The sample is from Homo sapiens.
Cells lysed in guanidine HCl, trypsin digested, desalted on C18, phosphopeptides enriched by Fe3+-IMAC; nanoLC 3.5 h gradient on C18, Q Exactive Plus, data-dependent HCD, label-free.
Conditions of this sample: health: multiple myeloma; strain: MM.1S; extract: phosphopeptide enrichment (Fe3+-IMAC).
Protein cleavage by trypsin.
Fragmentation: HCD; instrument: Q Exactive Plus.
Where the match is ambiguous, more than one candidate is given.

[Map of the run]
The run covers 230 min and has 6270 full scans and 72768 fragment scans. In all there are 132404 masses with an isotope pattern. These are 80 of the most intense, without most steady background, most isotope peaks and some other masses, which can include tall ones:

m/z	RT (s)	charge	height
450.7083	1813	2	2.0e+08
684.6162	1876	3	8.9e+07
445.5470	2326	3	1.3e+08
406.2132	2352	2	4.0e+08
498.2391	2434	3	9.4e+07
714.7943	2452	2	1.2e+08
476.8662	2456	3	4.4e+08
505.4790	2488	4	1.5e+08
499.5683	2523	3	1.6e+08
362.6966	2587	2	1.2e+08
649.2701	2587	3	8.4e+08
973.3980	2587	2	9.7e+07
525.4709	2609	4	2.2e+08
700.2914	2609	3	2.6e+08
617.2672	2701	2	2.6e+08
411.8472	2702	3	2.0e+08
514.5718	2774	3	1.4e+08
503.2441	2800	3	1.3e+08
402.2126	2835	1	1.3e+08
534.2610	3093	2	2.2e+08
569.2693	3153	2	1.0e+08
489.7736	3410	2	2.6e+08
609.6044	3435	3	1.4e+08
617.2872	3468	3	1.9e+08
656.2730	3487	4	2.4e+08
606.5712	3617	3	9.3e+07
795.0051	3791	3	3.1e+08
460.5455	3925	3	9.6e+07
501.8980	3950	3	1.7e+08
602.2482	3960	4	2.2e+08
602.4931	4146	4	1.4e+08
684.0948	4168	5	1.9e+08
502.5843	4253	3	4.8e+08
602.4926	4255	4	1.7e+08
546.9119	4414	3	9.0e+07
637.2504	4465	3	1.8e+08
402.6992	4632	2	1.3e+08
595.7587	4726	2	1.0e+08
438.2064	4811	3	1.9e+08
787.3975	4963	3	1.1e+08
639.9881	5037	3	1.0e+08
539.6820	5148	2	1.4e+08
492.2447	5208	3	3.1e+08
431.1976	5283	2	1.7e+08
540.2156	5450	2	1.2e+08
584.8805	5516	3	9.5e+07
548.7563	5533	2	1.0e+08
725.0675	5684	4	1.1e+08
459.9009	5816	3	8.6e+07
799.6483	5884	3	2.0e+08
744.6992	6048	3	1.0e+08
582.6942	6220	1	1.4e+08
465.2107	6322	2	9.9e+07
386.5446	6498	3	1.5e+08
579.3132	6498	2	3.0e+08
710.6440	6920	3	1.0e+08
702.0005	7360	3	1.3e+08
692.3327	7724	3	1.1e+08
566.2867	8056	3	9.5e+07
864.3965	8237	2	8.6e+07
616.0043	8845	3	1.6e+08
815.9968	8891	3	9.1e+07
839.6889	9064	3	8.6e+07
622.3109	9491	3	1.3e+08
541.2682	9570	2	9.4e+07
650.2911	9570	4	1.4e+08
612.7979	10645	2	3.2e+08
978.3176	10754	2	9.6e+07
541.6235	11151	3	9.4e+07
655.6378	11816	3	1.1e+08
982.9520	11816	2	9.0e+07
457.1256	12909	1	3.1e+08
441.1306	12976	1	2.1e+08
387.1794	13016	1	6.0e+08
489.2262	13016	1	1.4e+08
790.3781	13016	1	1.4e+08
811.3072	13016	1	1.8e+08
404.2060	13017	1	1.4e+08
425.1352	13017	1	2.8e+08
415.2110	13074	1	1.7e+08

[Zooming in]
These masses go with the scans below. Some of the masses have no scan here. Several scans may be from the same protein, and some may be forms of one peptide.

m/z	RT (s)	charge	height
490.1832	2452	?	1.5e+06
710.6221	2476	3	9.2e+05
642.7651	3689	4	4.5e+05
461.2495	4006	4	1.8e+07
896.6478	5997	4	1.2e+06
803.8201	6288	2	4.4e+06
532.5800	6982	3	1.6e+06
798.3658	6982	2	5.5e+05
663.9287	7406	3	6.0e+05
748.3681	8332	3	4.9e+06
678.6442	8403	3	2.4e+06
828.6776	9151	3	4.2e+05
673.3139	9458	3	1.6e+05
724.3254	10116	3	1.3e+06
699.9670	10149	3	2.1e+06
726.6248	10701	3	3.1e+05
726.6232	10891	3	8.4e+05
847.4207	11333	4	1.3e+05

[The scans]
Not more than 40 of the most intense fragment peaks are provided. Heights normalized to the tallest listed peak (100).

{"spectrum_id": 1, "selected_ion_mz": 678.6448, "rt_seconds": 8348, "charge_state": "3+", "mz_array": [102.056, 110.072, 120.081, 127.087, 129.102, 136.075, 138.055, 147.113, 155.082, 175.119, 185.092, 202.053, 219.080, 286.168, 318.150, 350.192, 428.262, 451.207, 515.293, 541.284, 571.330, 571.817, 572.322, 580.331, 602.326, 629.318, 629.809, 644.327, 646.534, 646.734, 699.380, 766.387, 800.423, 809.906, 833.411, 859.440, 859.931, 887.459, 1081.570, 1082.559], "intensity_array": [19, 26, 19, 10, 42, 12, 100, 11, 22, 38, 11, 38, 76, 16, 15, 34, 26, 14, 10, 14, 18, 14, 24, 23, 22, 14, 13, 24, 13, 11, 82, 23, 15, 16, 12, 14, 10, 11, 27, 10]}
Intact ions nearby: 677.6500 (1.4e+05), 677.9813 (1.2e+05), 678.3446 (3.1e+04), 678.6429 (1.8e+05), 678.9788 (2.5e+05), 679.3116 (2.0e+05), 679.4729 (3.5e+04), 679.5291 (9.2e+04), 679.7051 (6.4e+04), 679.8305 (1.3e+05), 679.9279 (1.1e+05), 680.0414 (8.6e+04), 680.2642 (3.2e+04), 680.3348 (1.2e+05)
Peak assignments:
* 110.072 = immonium H
* 120.081 = immonium F
* 155.082 = b2-CH4SO
* 175.119 = y1
* 185.092 = int SP
* 219.080 = b2
* 318.150 = b3
* 350.192 = y7 2+
* 428.262 = y4
* 515.293 = y5
* 541.284 = y11 2+
* 602.326 = y6
* 644.327 = y13-H3PO4 2+
* 699.380 = y7
* 766.387 = y15-H3PO4 2+
* 800.423 = y8
* 809.906 = y16-H3PO4 2+
* 859.440 = y17-H3PO4 2+
* 887.459 = y9
* 1081.570 = y11
Top hit: AM(+15.99)VSPFHS(+79.97)PPSTPSSPGVR
Confidence in the match: confident, 99%
Protein: CapZ-interacting protein (RCSD1, Q6JBY9)

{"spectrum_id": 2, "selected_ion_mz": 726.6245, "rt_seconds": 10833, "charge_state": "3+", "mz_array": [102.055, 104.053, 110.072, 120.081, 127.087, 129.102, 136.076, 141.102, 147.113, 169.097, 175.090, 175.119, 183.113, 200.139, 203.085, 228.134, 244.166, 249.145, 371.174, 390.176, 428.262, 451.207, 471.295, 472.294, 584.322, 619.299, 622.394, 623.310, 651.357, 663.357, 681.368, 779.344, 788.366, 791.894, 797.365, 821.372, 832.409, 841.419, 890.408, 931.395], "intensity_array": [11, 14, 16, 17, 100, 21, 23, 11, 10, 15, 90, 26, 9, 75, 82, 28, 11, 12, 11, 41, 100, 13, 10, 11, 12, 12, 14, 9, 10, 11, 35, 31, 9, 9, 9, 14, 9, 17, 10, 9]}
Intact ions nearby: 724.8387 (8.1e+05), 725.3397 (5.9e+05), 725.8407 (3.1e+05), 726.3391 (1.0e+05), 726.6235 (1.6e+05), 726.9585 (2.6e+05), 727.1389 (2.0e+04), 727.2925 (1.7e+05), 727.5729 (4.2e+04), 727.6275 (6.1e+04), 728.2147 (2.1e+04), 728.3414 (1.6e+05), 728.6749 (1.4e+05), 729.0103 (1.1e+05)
Peak assignments:
* 104.053 = immonium M
* 110.072 = immonium H
* 120.081 = immonium F
* 175.090 = a2
* 175.119 = y1
* 203.085 = b2
* 249.145 = y5-H3PO4 2+
* 371.174 = b4-H3PO4
* 390.176 = y7 2+
* 428.262 = y4
* 681.368 = y7-H3PO4
* 779.344 = y7
Top hit: AMVS(+79.97)PFHS(+79.97)PPSTPSS(+79.97)PGVR
Confidence in the match: possible, 55%
Competing matches: AMVS(+79.97)PFHSPPST(+79.97)PSS(+79.97)PGVR (unlikely, 5%); AMVS(+79.97)PFHSPPS(+79.97)TPSS(+79.97)PGVR (unlikely, 5%); anything else (unlikely, 35%)
These differ only in where the modification sits.
Protein: CapZ-interacting protein (RCSD1, Q6JBY9), if the peptide is right

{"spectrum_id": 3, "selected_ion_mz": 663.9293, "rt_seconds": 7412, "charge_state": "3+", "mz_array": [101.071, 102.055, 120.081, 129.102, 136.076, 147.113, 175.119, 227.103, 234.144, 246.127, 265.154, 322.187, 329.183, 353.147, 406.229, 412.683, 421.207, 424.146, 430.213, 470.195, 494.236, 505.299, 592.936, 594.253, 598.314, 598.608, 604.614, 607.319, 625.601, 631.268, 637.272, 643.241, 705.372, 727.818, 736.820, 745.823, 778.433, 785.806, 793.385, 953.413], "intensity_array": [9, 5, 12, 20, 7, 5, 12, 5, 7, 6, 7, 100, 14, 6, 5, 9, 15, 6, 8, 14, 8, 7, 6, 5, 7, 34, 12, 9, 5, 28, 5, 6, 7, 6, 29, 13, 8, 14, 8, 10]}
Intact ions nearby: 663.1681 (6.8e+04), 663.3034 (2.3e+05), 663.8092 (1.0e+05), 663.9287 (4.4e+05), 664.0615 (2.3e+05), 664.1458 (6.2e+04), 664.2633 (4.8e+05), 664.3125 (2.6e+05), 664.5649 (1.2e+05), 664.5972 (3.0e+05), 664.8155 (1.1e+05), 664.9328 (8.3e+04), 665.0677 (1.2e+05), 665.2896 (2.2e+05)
Peak assignments:
* 101.071 = immonium Q
* 102.055 = immonium E
* 120.081 = immonium F
* 175.119 = y1
* 265.154 = b4-H3PO4 2+
* 322.187 = y2
* 329.183 = b5-H3PO4 2+
* 412.683 = b6-H3PO4 2+
* 470.195 = b7-H3PO4 2+
* 494.236 = y4
* 607.319 = y5
* 631.268 = parent-H3PO4 3+
* 643.241 = b10-H3PO4 2+
* 785.806 = b13-H3PO4 2+
* 793.385 = y7
* 953.413 = y8
Top hit: FRRS(+79.97)QS(+79.97)DC(+57.02)GELGDFR
Confidence in the match: confident, 99%
Protein: CapZ-interacting protein (RCSD1, Q6JBY9)

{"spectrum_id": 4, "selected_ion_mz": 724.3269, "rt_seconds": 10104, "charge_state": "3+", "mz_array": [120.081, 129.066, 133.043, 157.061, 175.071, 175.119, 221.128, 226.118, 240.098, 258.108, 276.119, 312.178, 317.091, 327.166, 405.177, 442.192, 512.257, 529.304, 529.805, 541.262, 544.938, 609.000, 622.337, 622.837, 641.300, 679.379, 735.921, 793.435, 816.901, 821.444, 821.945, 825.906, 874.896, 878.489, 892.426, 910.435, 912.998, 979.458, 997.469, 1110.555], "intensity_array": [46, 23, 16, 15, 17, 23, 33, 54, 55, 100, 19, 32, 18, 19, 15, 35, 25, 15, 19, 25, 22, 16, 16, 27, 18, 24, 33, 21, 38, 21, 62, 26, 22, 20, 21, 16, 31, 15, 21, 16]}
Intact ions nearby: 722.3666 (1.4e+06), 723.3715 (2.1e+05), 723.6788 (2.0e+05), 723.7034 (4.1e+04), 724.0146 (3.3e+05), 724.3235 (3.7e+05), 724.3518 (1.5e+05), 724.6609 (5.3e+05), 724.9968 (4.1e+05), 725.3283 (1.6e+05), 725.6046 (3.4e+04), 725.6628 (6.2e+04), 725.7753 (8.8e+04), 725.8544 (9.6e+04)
Peak assignments:
* 120.081 = immonium F
* 157.061 = b2-H2O
* 175.071 = b2
* 175.119 = y1
* 258.108 = b3-H2O
* 276.119 = b3
* 312.178 = y2
* 327.166 = int PQT
* 405.177 = b4-H2O
* 442.192 = int PQTD
* 512.257 = y4
* 541.262 = int PQTDV
* 641.300 = y5
* 825.906 = y15-H3PO4 2+
* 874.896 = y15 2+
* 910.435 = y8-H3PO4
* 997.469 = y9-H3PO4
* 1110.555 = y10-H3PO4
Top hit: SSTFPQTDVLSSS(+79.97)LEAEHR
Confidence in the match: possible, 50%
Competing matches: SSTFPQTDVLSS(+79.97)SLEAEHR (possible, 45%); SSTFPQTDVLS(+79.97)SSLEAEHR (unlikely, 5%)
These differ only in where the modification sits.
Protein: Vasculin (GPBP1, Q86WP2)

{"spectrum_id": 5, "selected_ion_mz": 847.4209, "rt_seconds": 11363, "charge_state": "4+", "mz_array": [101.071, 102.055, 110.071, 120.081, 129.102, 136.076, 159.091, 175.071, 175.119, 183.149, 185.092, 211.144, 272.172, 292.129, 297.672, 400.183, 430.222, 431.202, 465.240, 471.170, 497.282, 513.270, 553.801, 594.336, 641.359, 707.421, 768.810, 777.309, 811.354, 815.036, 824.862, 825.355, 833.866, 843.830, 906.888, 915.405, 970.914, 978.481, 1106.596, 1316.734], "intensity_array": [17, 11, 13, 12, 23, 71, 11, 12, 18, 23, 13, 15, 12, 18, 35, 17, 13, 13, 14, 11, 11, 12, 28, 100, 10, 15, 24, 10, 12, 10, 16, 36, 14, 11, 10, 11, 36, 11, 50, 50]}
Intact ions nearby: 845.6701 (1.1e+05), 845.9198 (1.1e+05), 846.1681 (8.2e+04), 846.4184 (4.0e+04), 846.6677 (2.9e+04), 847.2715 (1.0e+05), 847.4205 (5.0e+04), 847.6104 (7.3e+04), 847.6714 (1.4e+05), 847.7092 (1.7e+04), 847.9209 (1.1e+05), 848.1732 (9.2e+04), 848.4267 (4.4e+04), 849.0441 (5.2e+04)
Peak assignments:
* 101.071 = a1
* 102.055 = immonium E
* 110.071 = immonium H
* 136.076 = immonium Y
* 175.071 = int SS
* 175.119 = y1
* 183.149 = int LP-CO
* 185.092 = int PS
* 211.144 = int LP
* 272.172 = y2
* 292.129 = int YQ
* 297.672 = y5 2+
* 400.183 = int PSSQ
* 497.282 = y4
* 513.270 = int PSSQI
* 553.801 = y10 2+
* 594.336 = y5
* 707.421 = y6
* 768.810 = b15-NH3 2+
* 824.862 = b16-H2O 2+
* 825.355 = b16-NH3 2+
* 833.866 = b16 2+
* 906.888 = b17-NH3 2+
* 915.405 = b17 2+
* 970.914 = b18-NH3 2+
* 1106.596 = y10
* 1316.734 = y12
Top hit: QHS(+79.97)LPSSEHLGADGGLYQIPLPSSQIPPQPR
Confidence in the match: unlikely, 35%
Competing matches: QHSLPS(+79.97)SEHLGADGGLYQIPLPSSQIPPQPR (unlikely, 25%); QHSLPSS(+79.97)EHLGADGGLYQIPLPSSQIPPQPR (unlikely, 20%); anything else (unlikely, 20%)
These differ only in where the modification sits.
Protein: NCK-interacting protein with SH3 domain (NCKIPSD, Q9NZQ3)

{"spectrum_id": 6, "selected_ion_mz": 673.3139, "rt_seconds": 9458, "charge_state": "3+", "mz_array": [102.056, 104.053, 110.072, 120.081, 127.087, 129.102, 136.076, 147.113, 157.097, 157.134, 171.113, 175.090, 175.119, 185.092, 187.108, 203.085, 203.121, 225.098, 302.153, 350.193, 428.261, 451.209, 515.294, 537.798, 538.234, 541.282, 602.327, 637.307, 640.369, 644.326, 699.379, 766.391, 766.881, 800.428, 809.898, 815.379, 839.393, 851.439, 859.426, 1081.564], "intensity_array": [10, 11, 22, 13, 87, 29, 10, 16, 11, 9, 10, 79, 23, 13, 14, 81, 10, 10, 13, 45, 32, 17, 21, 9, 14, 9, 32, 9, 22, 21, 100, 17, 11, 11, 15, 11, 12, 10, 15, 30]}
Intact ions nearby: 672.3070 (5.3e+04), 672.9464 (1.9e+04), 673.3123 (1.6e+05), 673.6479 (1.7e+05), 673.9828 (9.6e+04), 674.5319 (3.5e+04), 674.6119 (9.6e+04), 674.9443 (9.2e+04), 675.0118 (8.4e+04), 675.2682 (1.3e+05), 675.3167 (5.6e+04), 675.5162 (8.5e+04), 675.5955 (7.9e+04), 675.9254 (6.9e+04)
Compared with scan 1, this peptide measures about 15.99 Da lighter. The peaks in common include scan 1's y4, y5, y6, y7, y7 2+, y8, y11 and y11 2+. Shifted by that mass: scan 1's b2 to 203.085, b3 to 302.153.
Peak assignments:
* 104.053 = immonium M
* 110.072 = immonium H
* 120.081 = immonium F
* 129.102 = int GV-CO
* 157.097 = int GV
* 175.090 = a2
* 175.119 = y1
* 185.092 = int SP
* 187.108 = int VS
* 203.085 = b2
* 302.153 = b3
* 350.193 = y7 2+
* 428.261 = y4
* 515.294 = y5
* 541.282 = y11 2+
* 602.327 = y6
* 644.326 = y13-H3PO4 2+
* 699.379 = y7
* 766.391 = y15-H3PO4 2+
* 800.428 = y8
* 809.898 = y16-H3PO4 2+
* 815.379 = y15 2+
* 839.393 = b8-H3PO4
* 1081.564 = y11
Top hit: AMVSPFHS(+79.97)PPSTPSSPGVR
Confidence in the match: confident, 99%
Protein: CapZ-interacting protein (RCSD1, Q6JBY9)

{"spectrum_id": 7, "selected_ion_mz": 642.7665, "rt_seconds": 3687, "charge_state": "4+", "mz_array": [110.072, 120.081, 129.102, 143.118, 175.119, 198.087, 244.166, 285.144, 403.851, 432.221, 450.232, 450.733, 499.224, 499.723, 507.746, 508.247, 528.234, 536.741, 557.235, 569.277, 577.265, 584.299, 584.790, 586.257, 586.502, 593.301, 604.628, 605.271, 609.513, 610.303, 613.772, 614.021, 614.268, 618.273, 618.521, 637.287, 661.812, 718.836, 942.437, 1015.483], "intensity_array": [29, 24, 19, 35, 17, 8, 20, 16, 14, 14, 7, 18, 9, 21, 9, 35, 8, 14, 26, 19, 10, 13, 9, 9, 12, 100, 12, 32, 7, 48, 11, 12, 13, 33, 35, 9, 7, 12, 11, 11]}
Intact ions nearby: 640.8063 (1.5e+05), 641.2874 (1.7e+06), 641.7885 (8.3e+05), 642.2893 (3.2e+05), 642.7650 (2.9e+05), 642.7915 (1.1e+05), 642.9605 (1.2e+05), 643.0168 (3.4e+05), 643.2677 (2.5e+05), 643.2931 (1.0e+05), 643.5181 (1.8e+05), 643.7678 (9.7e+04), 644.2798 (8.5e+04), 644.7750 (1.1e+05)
Peak assignments:
* 110.072 = immonium H
* 120.081 = immonium F
* 175.119 = y1
* 198.087 = b3-H3PO4
* 285.144 = y4 2+
* 403.851 = y10 3+
* 432.221 = y3
* 528.234 = y9-NH3 2+
* 536.741 = y9 2+
* 569.277 = y4
* 605.271 = y10 2+
* 618.273 = parent-H3PO4 4+
* 618.521 = parent-H3PO4 4+ isotope
* 661.812 = y11 2+
* 718.836 = y12 2+
Top hit: AGS(+79.97)EKDDDSFNLHNSNSTHQER
Confidence in the match: possible, 50%
Competing matches: AGSEKDDDS(+79.97)FNLHNSNSTHQER (possible, 40%)
These differ only in where the modification sits.
Protein: Vasculin (GPBP1, Q86WP2)

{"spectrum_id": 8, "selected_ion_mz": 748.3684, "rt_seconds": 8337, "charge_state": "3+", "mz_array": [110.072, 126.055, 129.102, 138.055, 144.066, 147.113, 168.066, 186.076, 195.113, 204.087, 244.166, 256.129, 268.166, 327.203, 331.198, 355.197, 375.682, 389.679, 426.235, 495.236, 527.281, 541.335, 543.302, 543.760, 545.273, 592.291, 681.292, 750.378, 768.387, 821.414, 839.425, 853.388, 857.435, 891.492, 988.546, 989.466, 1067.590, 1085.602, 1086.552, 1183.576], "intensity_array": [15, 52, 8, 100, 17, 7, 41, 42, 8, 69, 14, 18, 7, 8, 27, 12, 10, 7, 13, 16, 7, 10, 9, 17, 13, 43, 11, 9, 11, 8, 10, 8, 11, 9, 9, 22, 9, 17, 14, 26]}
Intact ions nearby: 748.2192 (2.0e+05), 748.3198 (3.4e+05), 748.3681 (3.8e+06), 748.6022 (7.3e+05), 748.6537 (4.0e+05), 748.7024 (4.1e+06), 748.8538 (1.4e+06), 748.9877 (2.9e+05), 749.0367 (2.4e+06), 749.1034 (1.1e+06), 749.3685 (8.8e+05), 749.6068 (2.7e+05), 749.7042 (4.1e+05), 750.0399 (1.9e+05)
Peak assignments: nothing assigned
Top hit: not identified

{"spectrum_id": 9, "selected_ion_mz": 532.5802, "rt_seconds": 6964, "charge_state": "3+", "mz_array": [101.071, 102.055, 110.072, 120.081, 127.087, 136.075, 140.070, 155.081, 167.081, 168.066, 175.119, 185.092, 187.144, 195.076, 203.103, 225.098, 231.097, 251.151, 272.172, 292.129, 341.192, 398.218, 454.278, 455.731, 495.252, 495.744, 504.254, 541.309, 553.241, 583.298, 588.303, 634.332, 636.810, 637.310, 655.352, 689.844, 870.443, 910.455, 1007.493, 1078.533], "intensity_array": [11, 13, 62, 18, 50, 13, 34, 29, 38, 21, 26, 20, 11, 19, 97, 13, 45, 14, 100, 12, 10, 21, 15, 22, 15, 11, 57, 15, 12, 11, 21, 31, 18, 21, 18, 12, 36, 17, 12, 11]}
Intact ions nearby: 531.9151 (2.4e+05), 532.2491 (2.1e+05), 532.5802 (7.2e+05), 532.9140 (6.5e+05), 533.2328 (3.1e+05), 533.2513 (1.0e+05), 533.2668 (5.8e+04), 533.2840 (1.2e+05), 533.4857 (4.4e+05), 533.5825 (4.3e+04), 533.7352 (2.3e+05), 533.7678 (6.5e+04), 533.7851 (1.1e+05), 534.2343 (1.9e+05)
Peak assignments:
* 101.071 = immonium Q
* 102.055 = immonium E
* 110.072 = immonium H
* 120.081 = immonium F
* 175.119 = y1
* 203.103 = a2
* 225.098 = int HS
* 231.097 = b2
* 251.151 = int LH
* 272.172 = y2
* 341.192 = y3-H3PO4
* 398.218 = int FLH
* 454.278 = y4-H3PO4
* 504.254 = y9-H3PO4 2+
* 541.309 = y5-H3PO4
* 553.241 = y9 2+
* 634.332 = y11-H3PO4 2+
* 655.352 = y6-H3PO4
* 870.443 = y8-H3PO4
* 1007.493 = y9-H3PO4
Top hit: TEFLHSQNSLS(+79.97)PR
Confidence in the match: confident, 98%
Protein: Signal-induced proliferation-associated protein 1 (SIPA1, Q96FS4)

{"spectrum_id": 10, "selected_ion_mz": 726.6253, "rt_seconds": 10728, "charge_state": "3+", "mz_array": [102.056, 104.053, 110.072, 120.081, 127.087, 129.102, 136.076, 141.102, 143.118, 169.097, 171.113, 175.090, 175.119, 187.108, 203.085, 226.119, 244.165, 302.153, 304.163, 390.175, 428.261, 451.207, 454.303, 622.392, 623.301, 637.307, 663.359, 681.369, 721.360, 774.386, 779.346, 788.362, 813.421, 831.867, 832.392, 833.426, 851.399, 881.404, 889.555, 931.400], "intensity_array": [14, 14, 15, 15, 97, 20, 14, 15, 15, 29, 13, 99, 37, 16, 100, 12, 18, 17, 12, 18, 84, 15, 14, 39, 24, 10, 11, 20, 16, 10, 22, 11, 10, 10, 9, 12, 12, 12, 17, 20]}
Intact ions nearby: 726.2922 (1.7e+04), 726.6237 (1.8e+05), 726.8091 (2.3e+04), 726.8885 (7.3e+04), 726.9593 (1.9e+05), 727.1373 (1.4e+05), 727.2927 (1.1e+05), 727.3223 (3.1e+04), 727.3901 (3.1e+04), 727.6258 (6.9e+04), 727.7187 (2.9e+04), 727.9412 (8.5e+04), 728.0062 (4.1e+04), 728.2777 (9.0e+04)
Peak assignments:
* 104.053 = immonium M
* 110.072 = immonium H
* 120.081 = immonium F
* 175.090 = a2
* 175.119 = y1
* 203.085 = b2
* 302.153 = b3
* 390.175 = y7 2+
* 428.261 = y4
* 681.369 = y7-H3PO4
* 779.346 = y7
Top hit: AMVS(+79.97)PFHS(+79.97)PPSTPSS(+79.97)PGVR
Confidence in the match: unlikely, 25%
Competing matches: AMVSPFHS(+79.97)PPST(+79.97)PSS(+79.97)PGVR (unlikely, 15%); AMVSPFHS(+79.97)PPS(+79.97)TPSS(+79.97)PGVR (unlikely, 10%); AMVS(+79.97)PFHSPPST(+79.97)PSS(+79.97)PGVR (unlikely, 5%); anything else (possible, 45%)
These differ only in where the modification sits.
Protein: CapZ-interacting protein (RCSD1, Q6JBY9), if the peptide is right

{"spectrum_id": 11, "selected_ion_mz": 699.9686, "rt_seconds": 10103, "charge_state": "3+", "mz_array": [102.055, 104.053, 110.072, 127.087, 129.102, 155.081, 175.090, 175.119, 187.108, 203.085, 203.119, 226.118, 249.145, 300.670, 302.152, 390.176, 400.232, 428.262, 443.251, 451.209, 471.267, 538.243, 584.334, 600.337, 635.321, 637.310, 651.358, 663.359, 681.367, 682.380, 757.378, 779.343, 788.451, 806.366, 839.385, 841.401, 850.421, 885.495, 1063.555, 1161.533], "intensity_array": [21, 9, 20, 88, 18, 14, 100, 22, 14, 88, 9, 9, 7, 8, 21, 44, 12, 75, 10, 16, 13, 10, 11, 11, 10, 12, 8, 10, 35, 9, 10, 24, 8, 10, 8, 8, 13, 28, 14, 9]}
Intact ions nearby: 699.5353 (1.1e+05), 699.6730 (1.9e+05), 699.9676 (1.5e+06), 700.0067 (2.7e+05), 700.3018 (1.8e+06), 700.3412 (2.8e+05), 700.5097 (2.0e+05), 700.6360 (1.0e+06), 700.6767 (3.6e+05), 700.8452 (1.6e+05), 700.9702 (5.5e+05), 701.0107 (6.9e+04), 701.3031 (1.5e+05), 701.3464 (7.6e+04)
Compared with scan 6, this peptide measures about 79.96 Da heavier. The peaks in common include scan 6's b2, b3, y1 and y4. Moved by the same mass, divided by the ion's charge: that scan's y7 to 779.343, y7 2+ to 390.176, y11 to 1161.533.
Peak assignments:
* 104.053 = immonium M
* 110.072 = immonium H
* 127.087 = int PG-CO
* 155.081 = int PG
* 175.090 = a2
* 175.119 = y1
* 187.108 = int VS
* 203.085 = b2
* 249.145 = y5-H3PO4 2+
* 302.152 = b3
* 390.176 = y7 2+
* 428.262 = y4
* 681.367 = y7-H3PO4
* 779.343 = y7
* 806.366 = y15-H3PO4 2+
* 839.385 = b8-H3PO4
* 1063.555 = y11-H3PO4
* 1161.533 = y11
Top hit: AMVSPFHS(+79.97)PPSTPSS(+79.97)PGVR
Confidence in the match: likely, 70%
Competing matches: AMVS(+79.97)PFHSPPSTPSS(+79.97)PGVR (unlikely, 10%); AMVSPFHS(+79.97)PPSTPS(+79.97)SPGVR (unlikely, 5%)
These differ only in where the modification sits.
Protein: CapZ-interacting protein (RCSD1, Q6JBY9)

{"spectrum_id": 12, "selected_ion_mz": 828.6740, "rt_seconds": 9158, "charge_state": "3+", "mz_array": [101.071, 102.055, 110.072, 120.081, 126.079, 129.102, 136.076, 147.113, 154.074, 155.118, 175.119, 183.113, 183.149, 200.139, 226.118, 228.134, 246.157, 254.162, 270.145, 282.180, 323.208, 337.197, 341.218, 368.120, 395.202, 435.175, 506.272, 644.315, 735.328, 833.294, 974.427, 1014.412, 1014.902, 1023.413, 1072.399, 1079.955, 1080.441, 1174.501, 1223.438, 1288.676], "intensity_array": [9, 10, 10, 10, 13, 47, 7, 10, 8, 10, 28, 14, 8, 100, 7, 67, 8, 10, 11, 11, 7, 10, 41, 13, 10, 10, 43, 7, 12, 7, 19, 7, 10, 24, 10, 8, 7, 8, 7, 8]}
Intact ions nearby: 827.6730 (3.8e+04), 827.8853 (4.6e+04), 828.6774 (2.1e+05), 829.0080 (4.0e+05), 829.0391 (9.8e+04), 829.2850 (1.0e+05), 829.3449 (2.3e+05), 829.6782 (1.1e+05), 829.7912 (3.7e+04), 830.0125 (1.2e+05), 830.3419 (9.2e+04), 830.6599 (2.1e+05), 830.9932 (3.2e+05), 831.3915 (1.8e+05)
Peak assignments:
* 101.071 = immonium Q
* 136.076 = immonium Y
* 175.119 = y1
* 200.139 = a2
* 228.134 = b2
* 246.157 = y2
* 254.162 = int PR
* 323.208 = b3-H2O
* 341.218 = b3
* 435.175 = int PRT(+79.97)
* 506.272 = y4
* 735.328 = y6-H3PO4
* 833.294 = y6
* 1023.413 = y17-H3PO4 2+
* 1072.399 = y17 2+
* 1079.955 = y18-H3PO4 2+
* 1223.438 = y10
Top hit: NLLPRT(+79.97)PTC(+57.02)QSSTDC(+57.02)S(+79.97)PYAR
Confidence in the match: likely, 65%
Competing matches: NLLPRTPT(+79.97)C(+57.02)QSSTDC(+57.02)S(+79.97)PYAR (unlikely, 10%); anything else (unlikely, 25%)
These differ only in where the modification sits.
Protein: Kinesin-like protein KIF20A (KIF20A, O95235), if the peptide is right

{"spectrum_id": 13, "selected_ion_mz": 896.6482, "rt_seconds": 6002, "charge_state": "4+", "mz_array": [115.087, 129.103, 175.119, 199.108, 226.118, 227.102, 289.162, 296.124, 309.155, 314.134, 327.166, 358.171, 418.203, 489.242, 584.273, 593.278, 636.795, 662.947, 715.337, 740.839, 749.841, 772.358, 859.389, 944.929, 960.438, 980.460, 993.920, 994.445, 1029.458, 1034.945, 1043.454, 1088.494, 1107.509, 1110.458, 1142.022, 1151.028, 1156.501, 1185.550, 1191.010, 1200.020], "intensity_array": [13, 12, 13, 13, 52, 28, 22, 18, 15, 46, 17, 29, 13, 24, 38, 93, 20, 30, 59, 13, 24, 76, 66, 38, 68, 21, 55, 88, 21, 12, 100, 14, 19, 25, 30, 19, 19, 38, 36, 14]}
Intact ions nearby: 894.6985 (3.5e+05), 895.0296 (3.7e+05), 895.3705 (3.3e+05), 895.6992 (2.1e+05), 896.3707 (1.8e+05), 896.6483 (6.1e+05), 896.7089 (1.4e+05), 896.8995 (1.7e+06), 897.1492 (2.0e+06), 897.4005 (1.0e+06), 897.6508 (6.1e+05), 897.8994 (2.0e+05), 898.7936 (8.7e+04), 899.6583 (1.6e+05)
Peak assignments:
* 175.119 = y1
* 199.108 = int PE-CO
* 226.118 = int PQ
* 227.102 = int PE
* 289.162 = y2
* 296.124 = int PES-H2O
* 309.155 = int PQT-H2O
* 314.134 = int PES
* 327.166 = int PQT
* 358.171 = y6 2+
* 418.203 = y3
* 489.242 = y4
* 584.273 = y11-H2O 2+
* 593.278 = y11 2+
* 636.795 = y12 2+
* 662.947 = b17 3+
* 715.337 = y6
* 740.839 = y14-H2O 2+
* 749.841 = y14 2+
* 772.358 = y7
* 859.389 = y8
* 944.929 = b17-H3PO4 2+
* 960.438 = y9
* 993.920 = b17 2+
* 1034.945 = b18-NH3 2+
* 1043.454 = b18 2+
* 1088.494 = y10
* 1107.509 = b20-H3PO4 2+
* 1110.458 = b9
* 1151.028 = b21-H3PO4 2+
* 1156.501 = b20 2+
* 1185.550 = y11
* 1191.010 = b21-H2O 2+
* 1200.020 = b21 2+
Top hit: ARRSS(+79.97)EEVDGQHPAQEEVPESPQTSGPEAENR
Confidence in the match: possible, 45%
Competing matches: ARRS(+79.97)SEEVDGQHPAQEEVPESPQTSGPEAENR (possible, 40%)
These differ only in where the modification sits.
Protein: CapZ-interacting protein (RCSD1, Q6JBY9)

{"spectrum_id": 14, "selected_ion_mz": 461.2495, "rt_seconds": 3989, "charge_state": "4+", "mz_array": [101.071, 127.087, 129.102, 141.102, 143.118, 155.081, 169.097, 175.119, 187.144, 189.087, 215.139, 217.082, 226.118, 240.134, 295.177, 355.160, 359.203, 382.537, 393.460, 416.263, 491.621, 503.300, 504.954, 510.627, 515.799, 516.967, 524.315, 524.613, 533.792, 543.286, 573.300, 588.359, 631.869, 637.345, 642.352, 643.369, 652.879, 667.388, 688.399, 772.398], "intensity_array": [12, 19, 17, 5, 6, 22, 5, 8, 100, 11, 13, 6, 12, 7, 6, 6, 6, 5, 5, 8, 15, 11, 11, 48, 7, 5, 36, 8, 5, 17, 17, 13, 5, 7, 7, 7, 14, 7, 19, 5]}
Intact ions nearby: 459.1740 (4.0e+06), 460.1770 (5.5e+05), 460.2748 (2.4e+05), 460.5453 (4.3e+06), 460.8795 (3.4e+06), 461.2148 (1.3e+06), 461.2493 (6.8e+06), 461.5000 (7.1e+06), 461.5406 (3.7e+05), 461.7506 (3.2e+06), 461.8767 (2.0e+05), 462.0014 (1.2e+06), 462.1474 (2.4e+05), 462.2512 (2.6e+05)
Peak assignments:
* 127.087 = int GP-CO
* 141.102 = int PA-CO
* 155.081 = int GP
* 169.097 = int PA
* 175.119 = y1
* 187.144 = a2
* 215.139 = b2
* 226.118 = int GPA
* 355.160 = int GPAE
* 359.203 = y3
* 382.537 = y9 3+
* 393.460 = y13 4+
* 524.315 = y9-H3PO4 2+
* 543.286 = y14 3+
* 573.300 = y9 2+
* 588.359 = y10-H3PO4 2+
* 637.345 = y10 2+
* 652.879 = y11-H3PO4 2+
* 688.399 = y12-H3PO4 2+
Top hit: TLGPAEKPPLRRS(+79.97)PSR
Confidence in the match: probable, 85%
Competing matches: anything else (unlikely, 15%)
Protein: CapZ-interacting protein (RCSD1, Q6JBY9)

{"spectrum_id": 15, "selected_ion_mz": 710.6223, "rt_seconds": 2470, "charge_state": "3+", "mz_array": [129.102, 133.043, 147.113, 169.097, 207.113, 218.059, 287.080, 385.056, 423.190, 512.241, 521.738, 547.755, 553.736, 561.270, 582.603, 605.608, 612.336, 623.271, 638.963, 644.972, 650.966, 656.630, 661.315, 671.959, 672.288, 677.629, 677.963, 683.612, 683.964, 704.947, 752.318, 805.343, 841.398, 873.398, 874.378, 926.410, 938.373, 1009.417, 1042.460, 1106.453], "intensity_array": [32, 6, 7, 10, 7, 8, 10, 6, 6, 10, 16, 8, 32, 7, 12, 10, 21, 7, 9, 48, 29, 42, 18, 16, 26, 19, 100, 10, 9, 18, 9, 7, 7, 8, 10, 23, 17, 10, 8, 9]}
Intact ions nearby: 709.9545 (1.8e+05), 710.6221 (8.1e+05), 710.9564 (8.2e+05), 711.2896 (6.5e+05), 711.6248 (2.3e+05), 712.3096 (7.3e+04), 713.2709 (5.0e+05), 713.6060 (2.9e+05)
Peak assignments:
* 129.102 = y1-H2O
* 133.043 = a1
* 147.113 = y1
* 169.097 = int PA
* 218.059 = b2
* 287.080 = b3-H3PO4
* 385.056 = b3
* 423.190 = y3
* 512.241 = b9-H3PO4 2+
* 521.738 = y10-CH4SO 2+
* 547.755 = b10-H3PO4 2+
* 553.736 = y10 2+
* 582.603 = y15 3+
* 623.271 = y5
* 677.963 = parent-H3PO4 3+
* 704.947 = parent-NH3 3+
* 752.318 = y6
* 805.343 = b15-H3PO4 2+
* 841.398 = y15-CH4SO 2+
* 873.398 = y15 2+
* 874.378 = y8-CH4SO
* 926.410 = b8-H3PO4
* 938.373 = y8
* 1009.417 = y9
* 1042.460 = y10-CH4SO
* 1106.453 = y10
Top hit: C(+57.02)GS(+79.97)PREEKPAGEEAEM(+15.99)EK
Confidence in the match: confident, 99%
Protein: CapZ-interacting protein (RCSD1, Q6JBY9)

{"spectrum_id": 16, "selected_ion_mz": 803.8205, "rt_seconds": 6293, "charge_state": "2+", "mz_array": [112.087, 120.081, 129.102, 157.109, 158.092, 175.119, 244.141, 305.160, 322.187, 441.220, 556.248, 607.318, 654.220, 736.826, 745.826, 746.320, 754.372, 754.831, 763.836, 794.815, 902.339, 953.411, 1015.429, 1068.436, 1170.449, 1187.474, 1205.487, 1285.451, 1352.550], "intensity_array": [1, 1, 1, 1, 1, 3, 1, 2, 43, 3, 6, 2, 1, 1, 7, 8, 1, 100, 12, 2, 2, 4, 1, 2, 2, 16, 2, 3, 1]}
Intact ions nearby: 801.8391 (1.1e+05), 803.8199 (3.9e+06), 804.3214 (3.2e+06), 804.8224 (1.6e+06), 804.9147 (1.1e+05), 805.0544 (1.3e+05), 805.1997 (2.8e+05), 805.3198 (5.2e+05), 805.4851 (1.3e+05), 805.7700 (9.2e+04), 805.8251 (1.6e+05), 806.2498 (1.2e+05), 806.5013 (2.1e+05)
Relative to scan 3, the neutral mass is about 383.14 Da lighter. The peaks in common include that scan's y1, y2, y5 and y8.
Peak assignments:
* 112.087 = immonium R-NH3
* 120.081 = immonium F
* 157.109 = y1-H2O
* 158.092 = y1-NH3
* 175.119 = y1
* 244.141 = b2
* 305.160 = y2-NH3
* 322.187 = y2
* 441.220 = b4-H3PO4
* 556.248 = b5-H3PO4
* 607.318 = y5
* 654.220 = b5
* 754.831 = parent-H3PO4 2+
* 794.815 = parent-H2O 2+
* 902.339 = b8-H3PO4
* 953.411 = y8
* 1015.429 = b9-H3PO4
* 1068.436 = y9
* 1187.474 = b11-H3PO4
* 1285.451 = b11
* 1352.550 = y12-H3PO4
Top hit: RSQS(+79.97)DC(+57.02)GELGDFR
Confidence in the match: probable, 90%
Competing matches: RS(+79.97)QSDC(+57.02)GELGDFR (unlikely, 5%)
These differ only in where the modification sits.
Protein: CapZ-interacting protein (RCSD1, Q6JBY9)

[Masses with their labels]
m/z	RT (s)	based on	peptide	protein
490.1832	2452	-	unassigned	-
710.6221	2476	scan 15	C(+57.02)GS(+79.97)PREEKPAGEEAEM(+15.99)EK	RCSD1
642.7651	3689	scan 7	AGS(+79.97)EKDDDSFNLHNSNSTHQER (site uncertain)	GPBP1
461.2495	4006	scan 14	TLGPAEKPPLRRS(+79.97)PSR	RCSD1
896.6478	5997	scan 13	ARRSS(+79.97)EEVDGQHPAQEEVPESPQTSGPEAENR (site uncertain)	RCSD1
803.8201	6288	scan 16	RSQS(+79.97)DC(+57.02)GELGDFR (site uncertain)	RCSD1
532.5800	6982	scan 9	TEFLHSQNSLS(+79.97)PR	SIPA1
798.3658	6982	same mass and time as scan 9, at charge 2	TEFLHSQNSLS(+79.97)PR	SIPA1
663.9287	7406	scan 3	FRRS(+79.97)QS(+79.97)DC(+57.02)GELGDFR	RCSD1
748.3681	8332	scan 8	unassigned	-
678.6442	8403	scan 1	AM(+15.99)VSPFHS(+79.97)PPSTPSSPGVR	RCSD1
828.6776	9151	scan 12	NLLPRT(+79.97)PTC(+57.02)QSSTDC(+57.02)S(+79.97)PYAR (uncertain)	KIF20A, if the peptide is right
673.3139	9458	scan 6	AMVSPFHS(+79.97)PPSTPSSPGVR	RCSD1
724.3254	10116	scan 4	SSTFPQTDVLSSS(+79.97)LEAEHR (site uncertain)	GPBP1
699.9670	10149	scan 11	AMVSPFHS(+79.97)PPSTPSS(+79.97)PGVR (site uncertain)	RCSD1
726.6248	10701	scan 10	AMVS(+79.97)PFHS(+79.97)PPSTPSS(+79.97)PGVR (only a guess)	RCSD1, if the peptide is right
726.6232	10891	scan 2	AMVS(+79.97)PFHS(+79.97)PPSTPSS(+79.97)PGVR (uncertain)	RCSD1, if the peptide is right
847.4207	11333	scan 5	QHS(+79.97)LPSSEHLGADGGLYQIPLPSSQIPPQPR (site uncertain)	NCKIPSD

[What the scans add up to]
- Scans 1, 3, 6, 11, 13, 14, 15 and 16: 6 peptides of CapZ-interacting protein (RCSD1, Q6JBY9). These scans cover residues 113-131, 174-188, 230-245 and 264-313 of its 416 residues. Scans 2 and 10 may belong here too.
- Scans 4 and 7: 2 peptides of Vasculin (GPBP1, Q86WP2). These scans cover residues 320-341 and 369-387 of its 473 residues.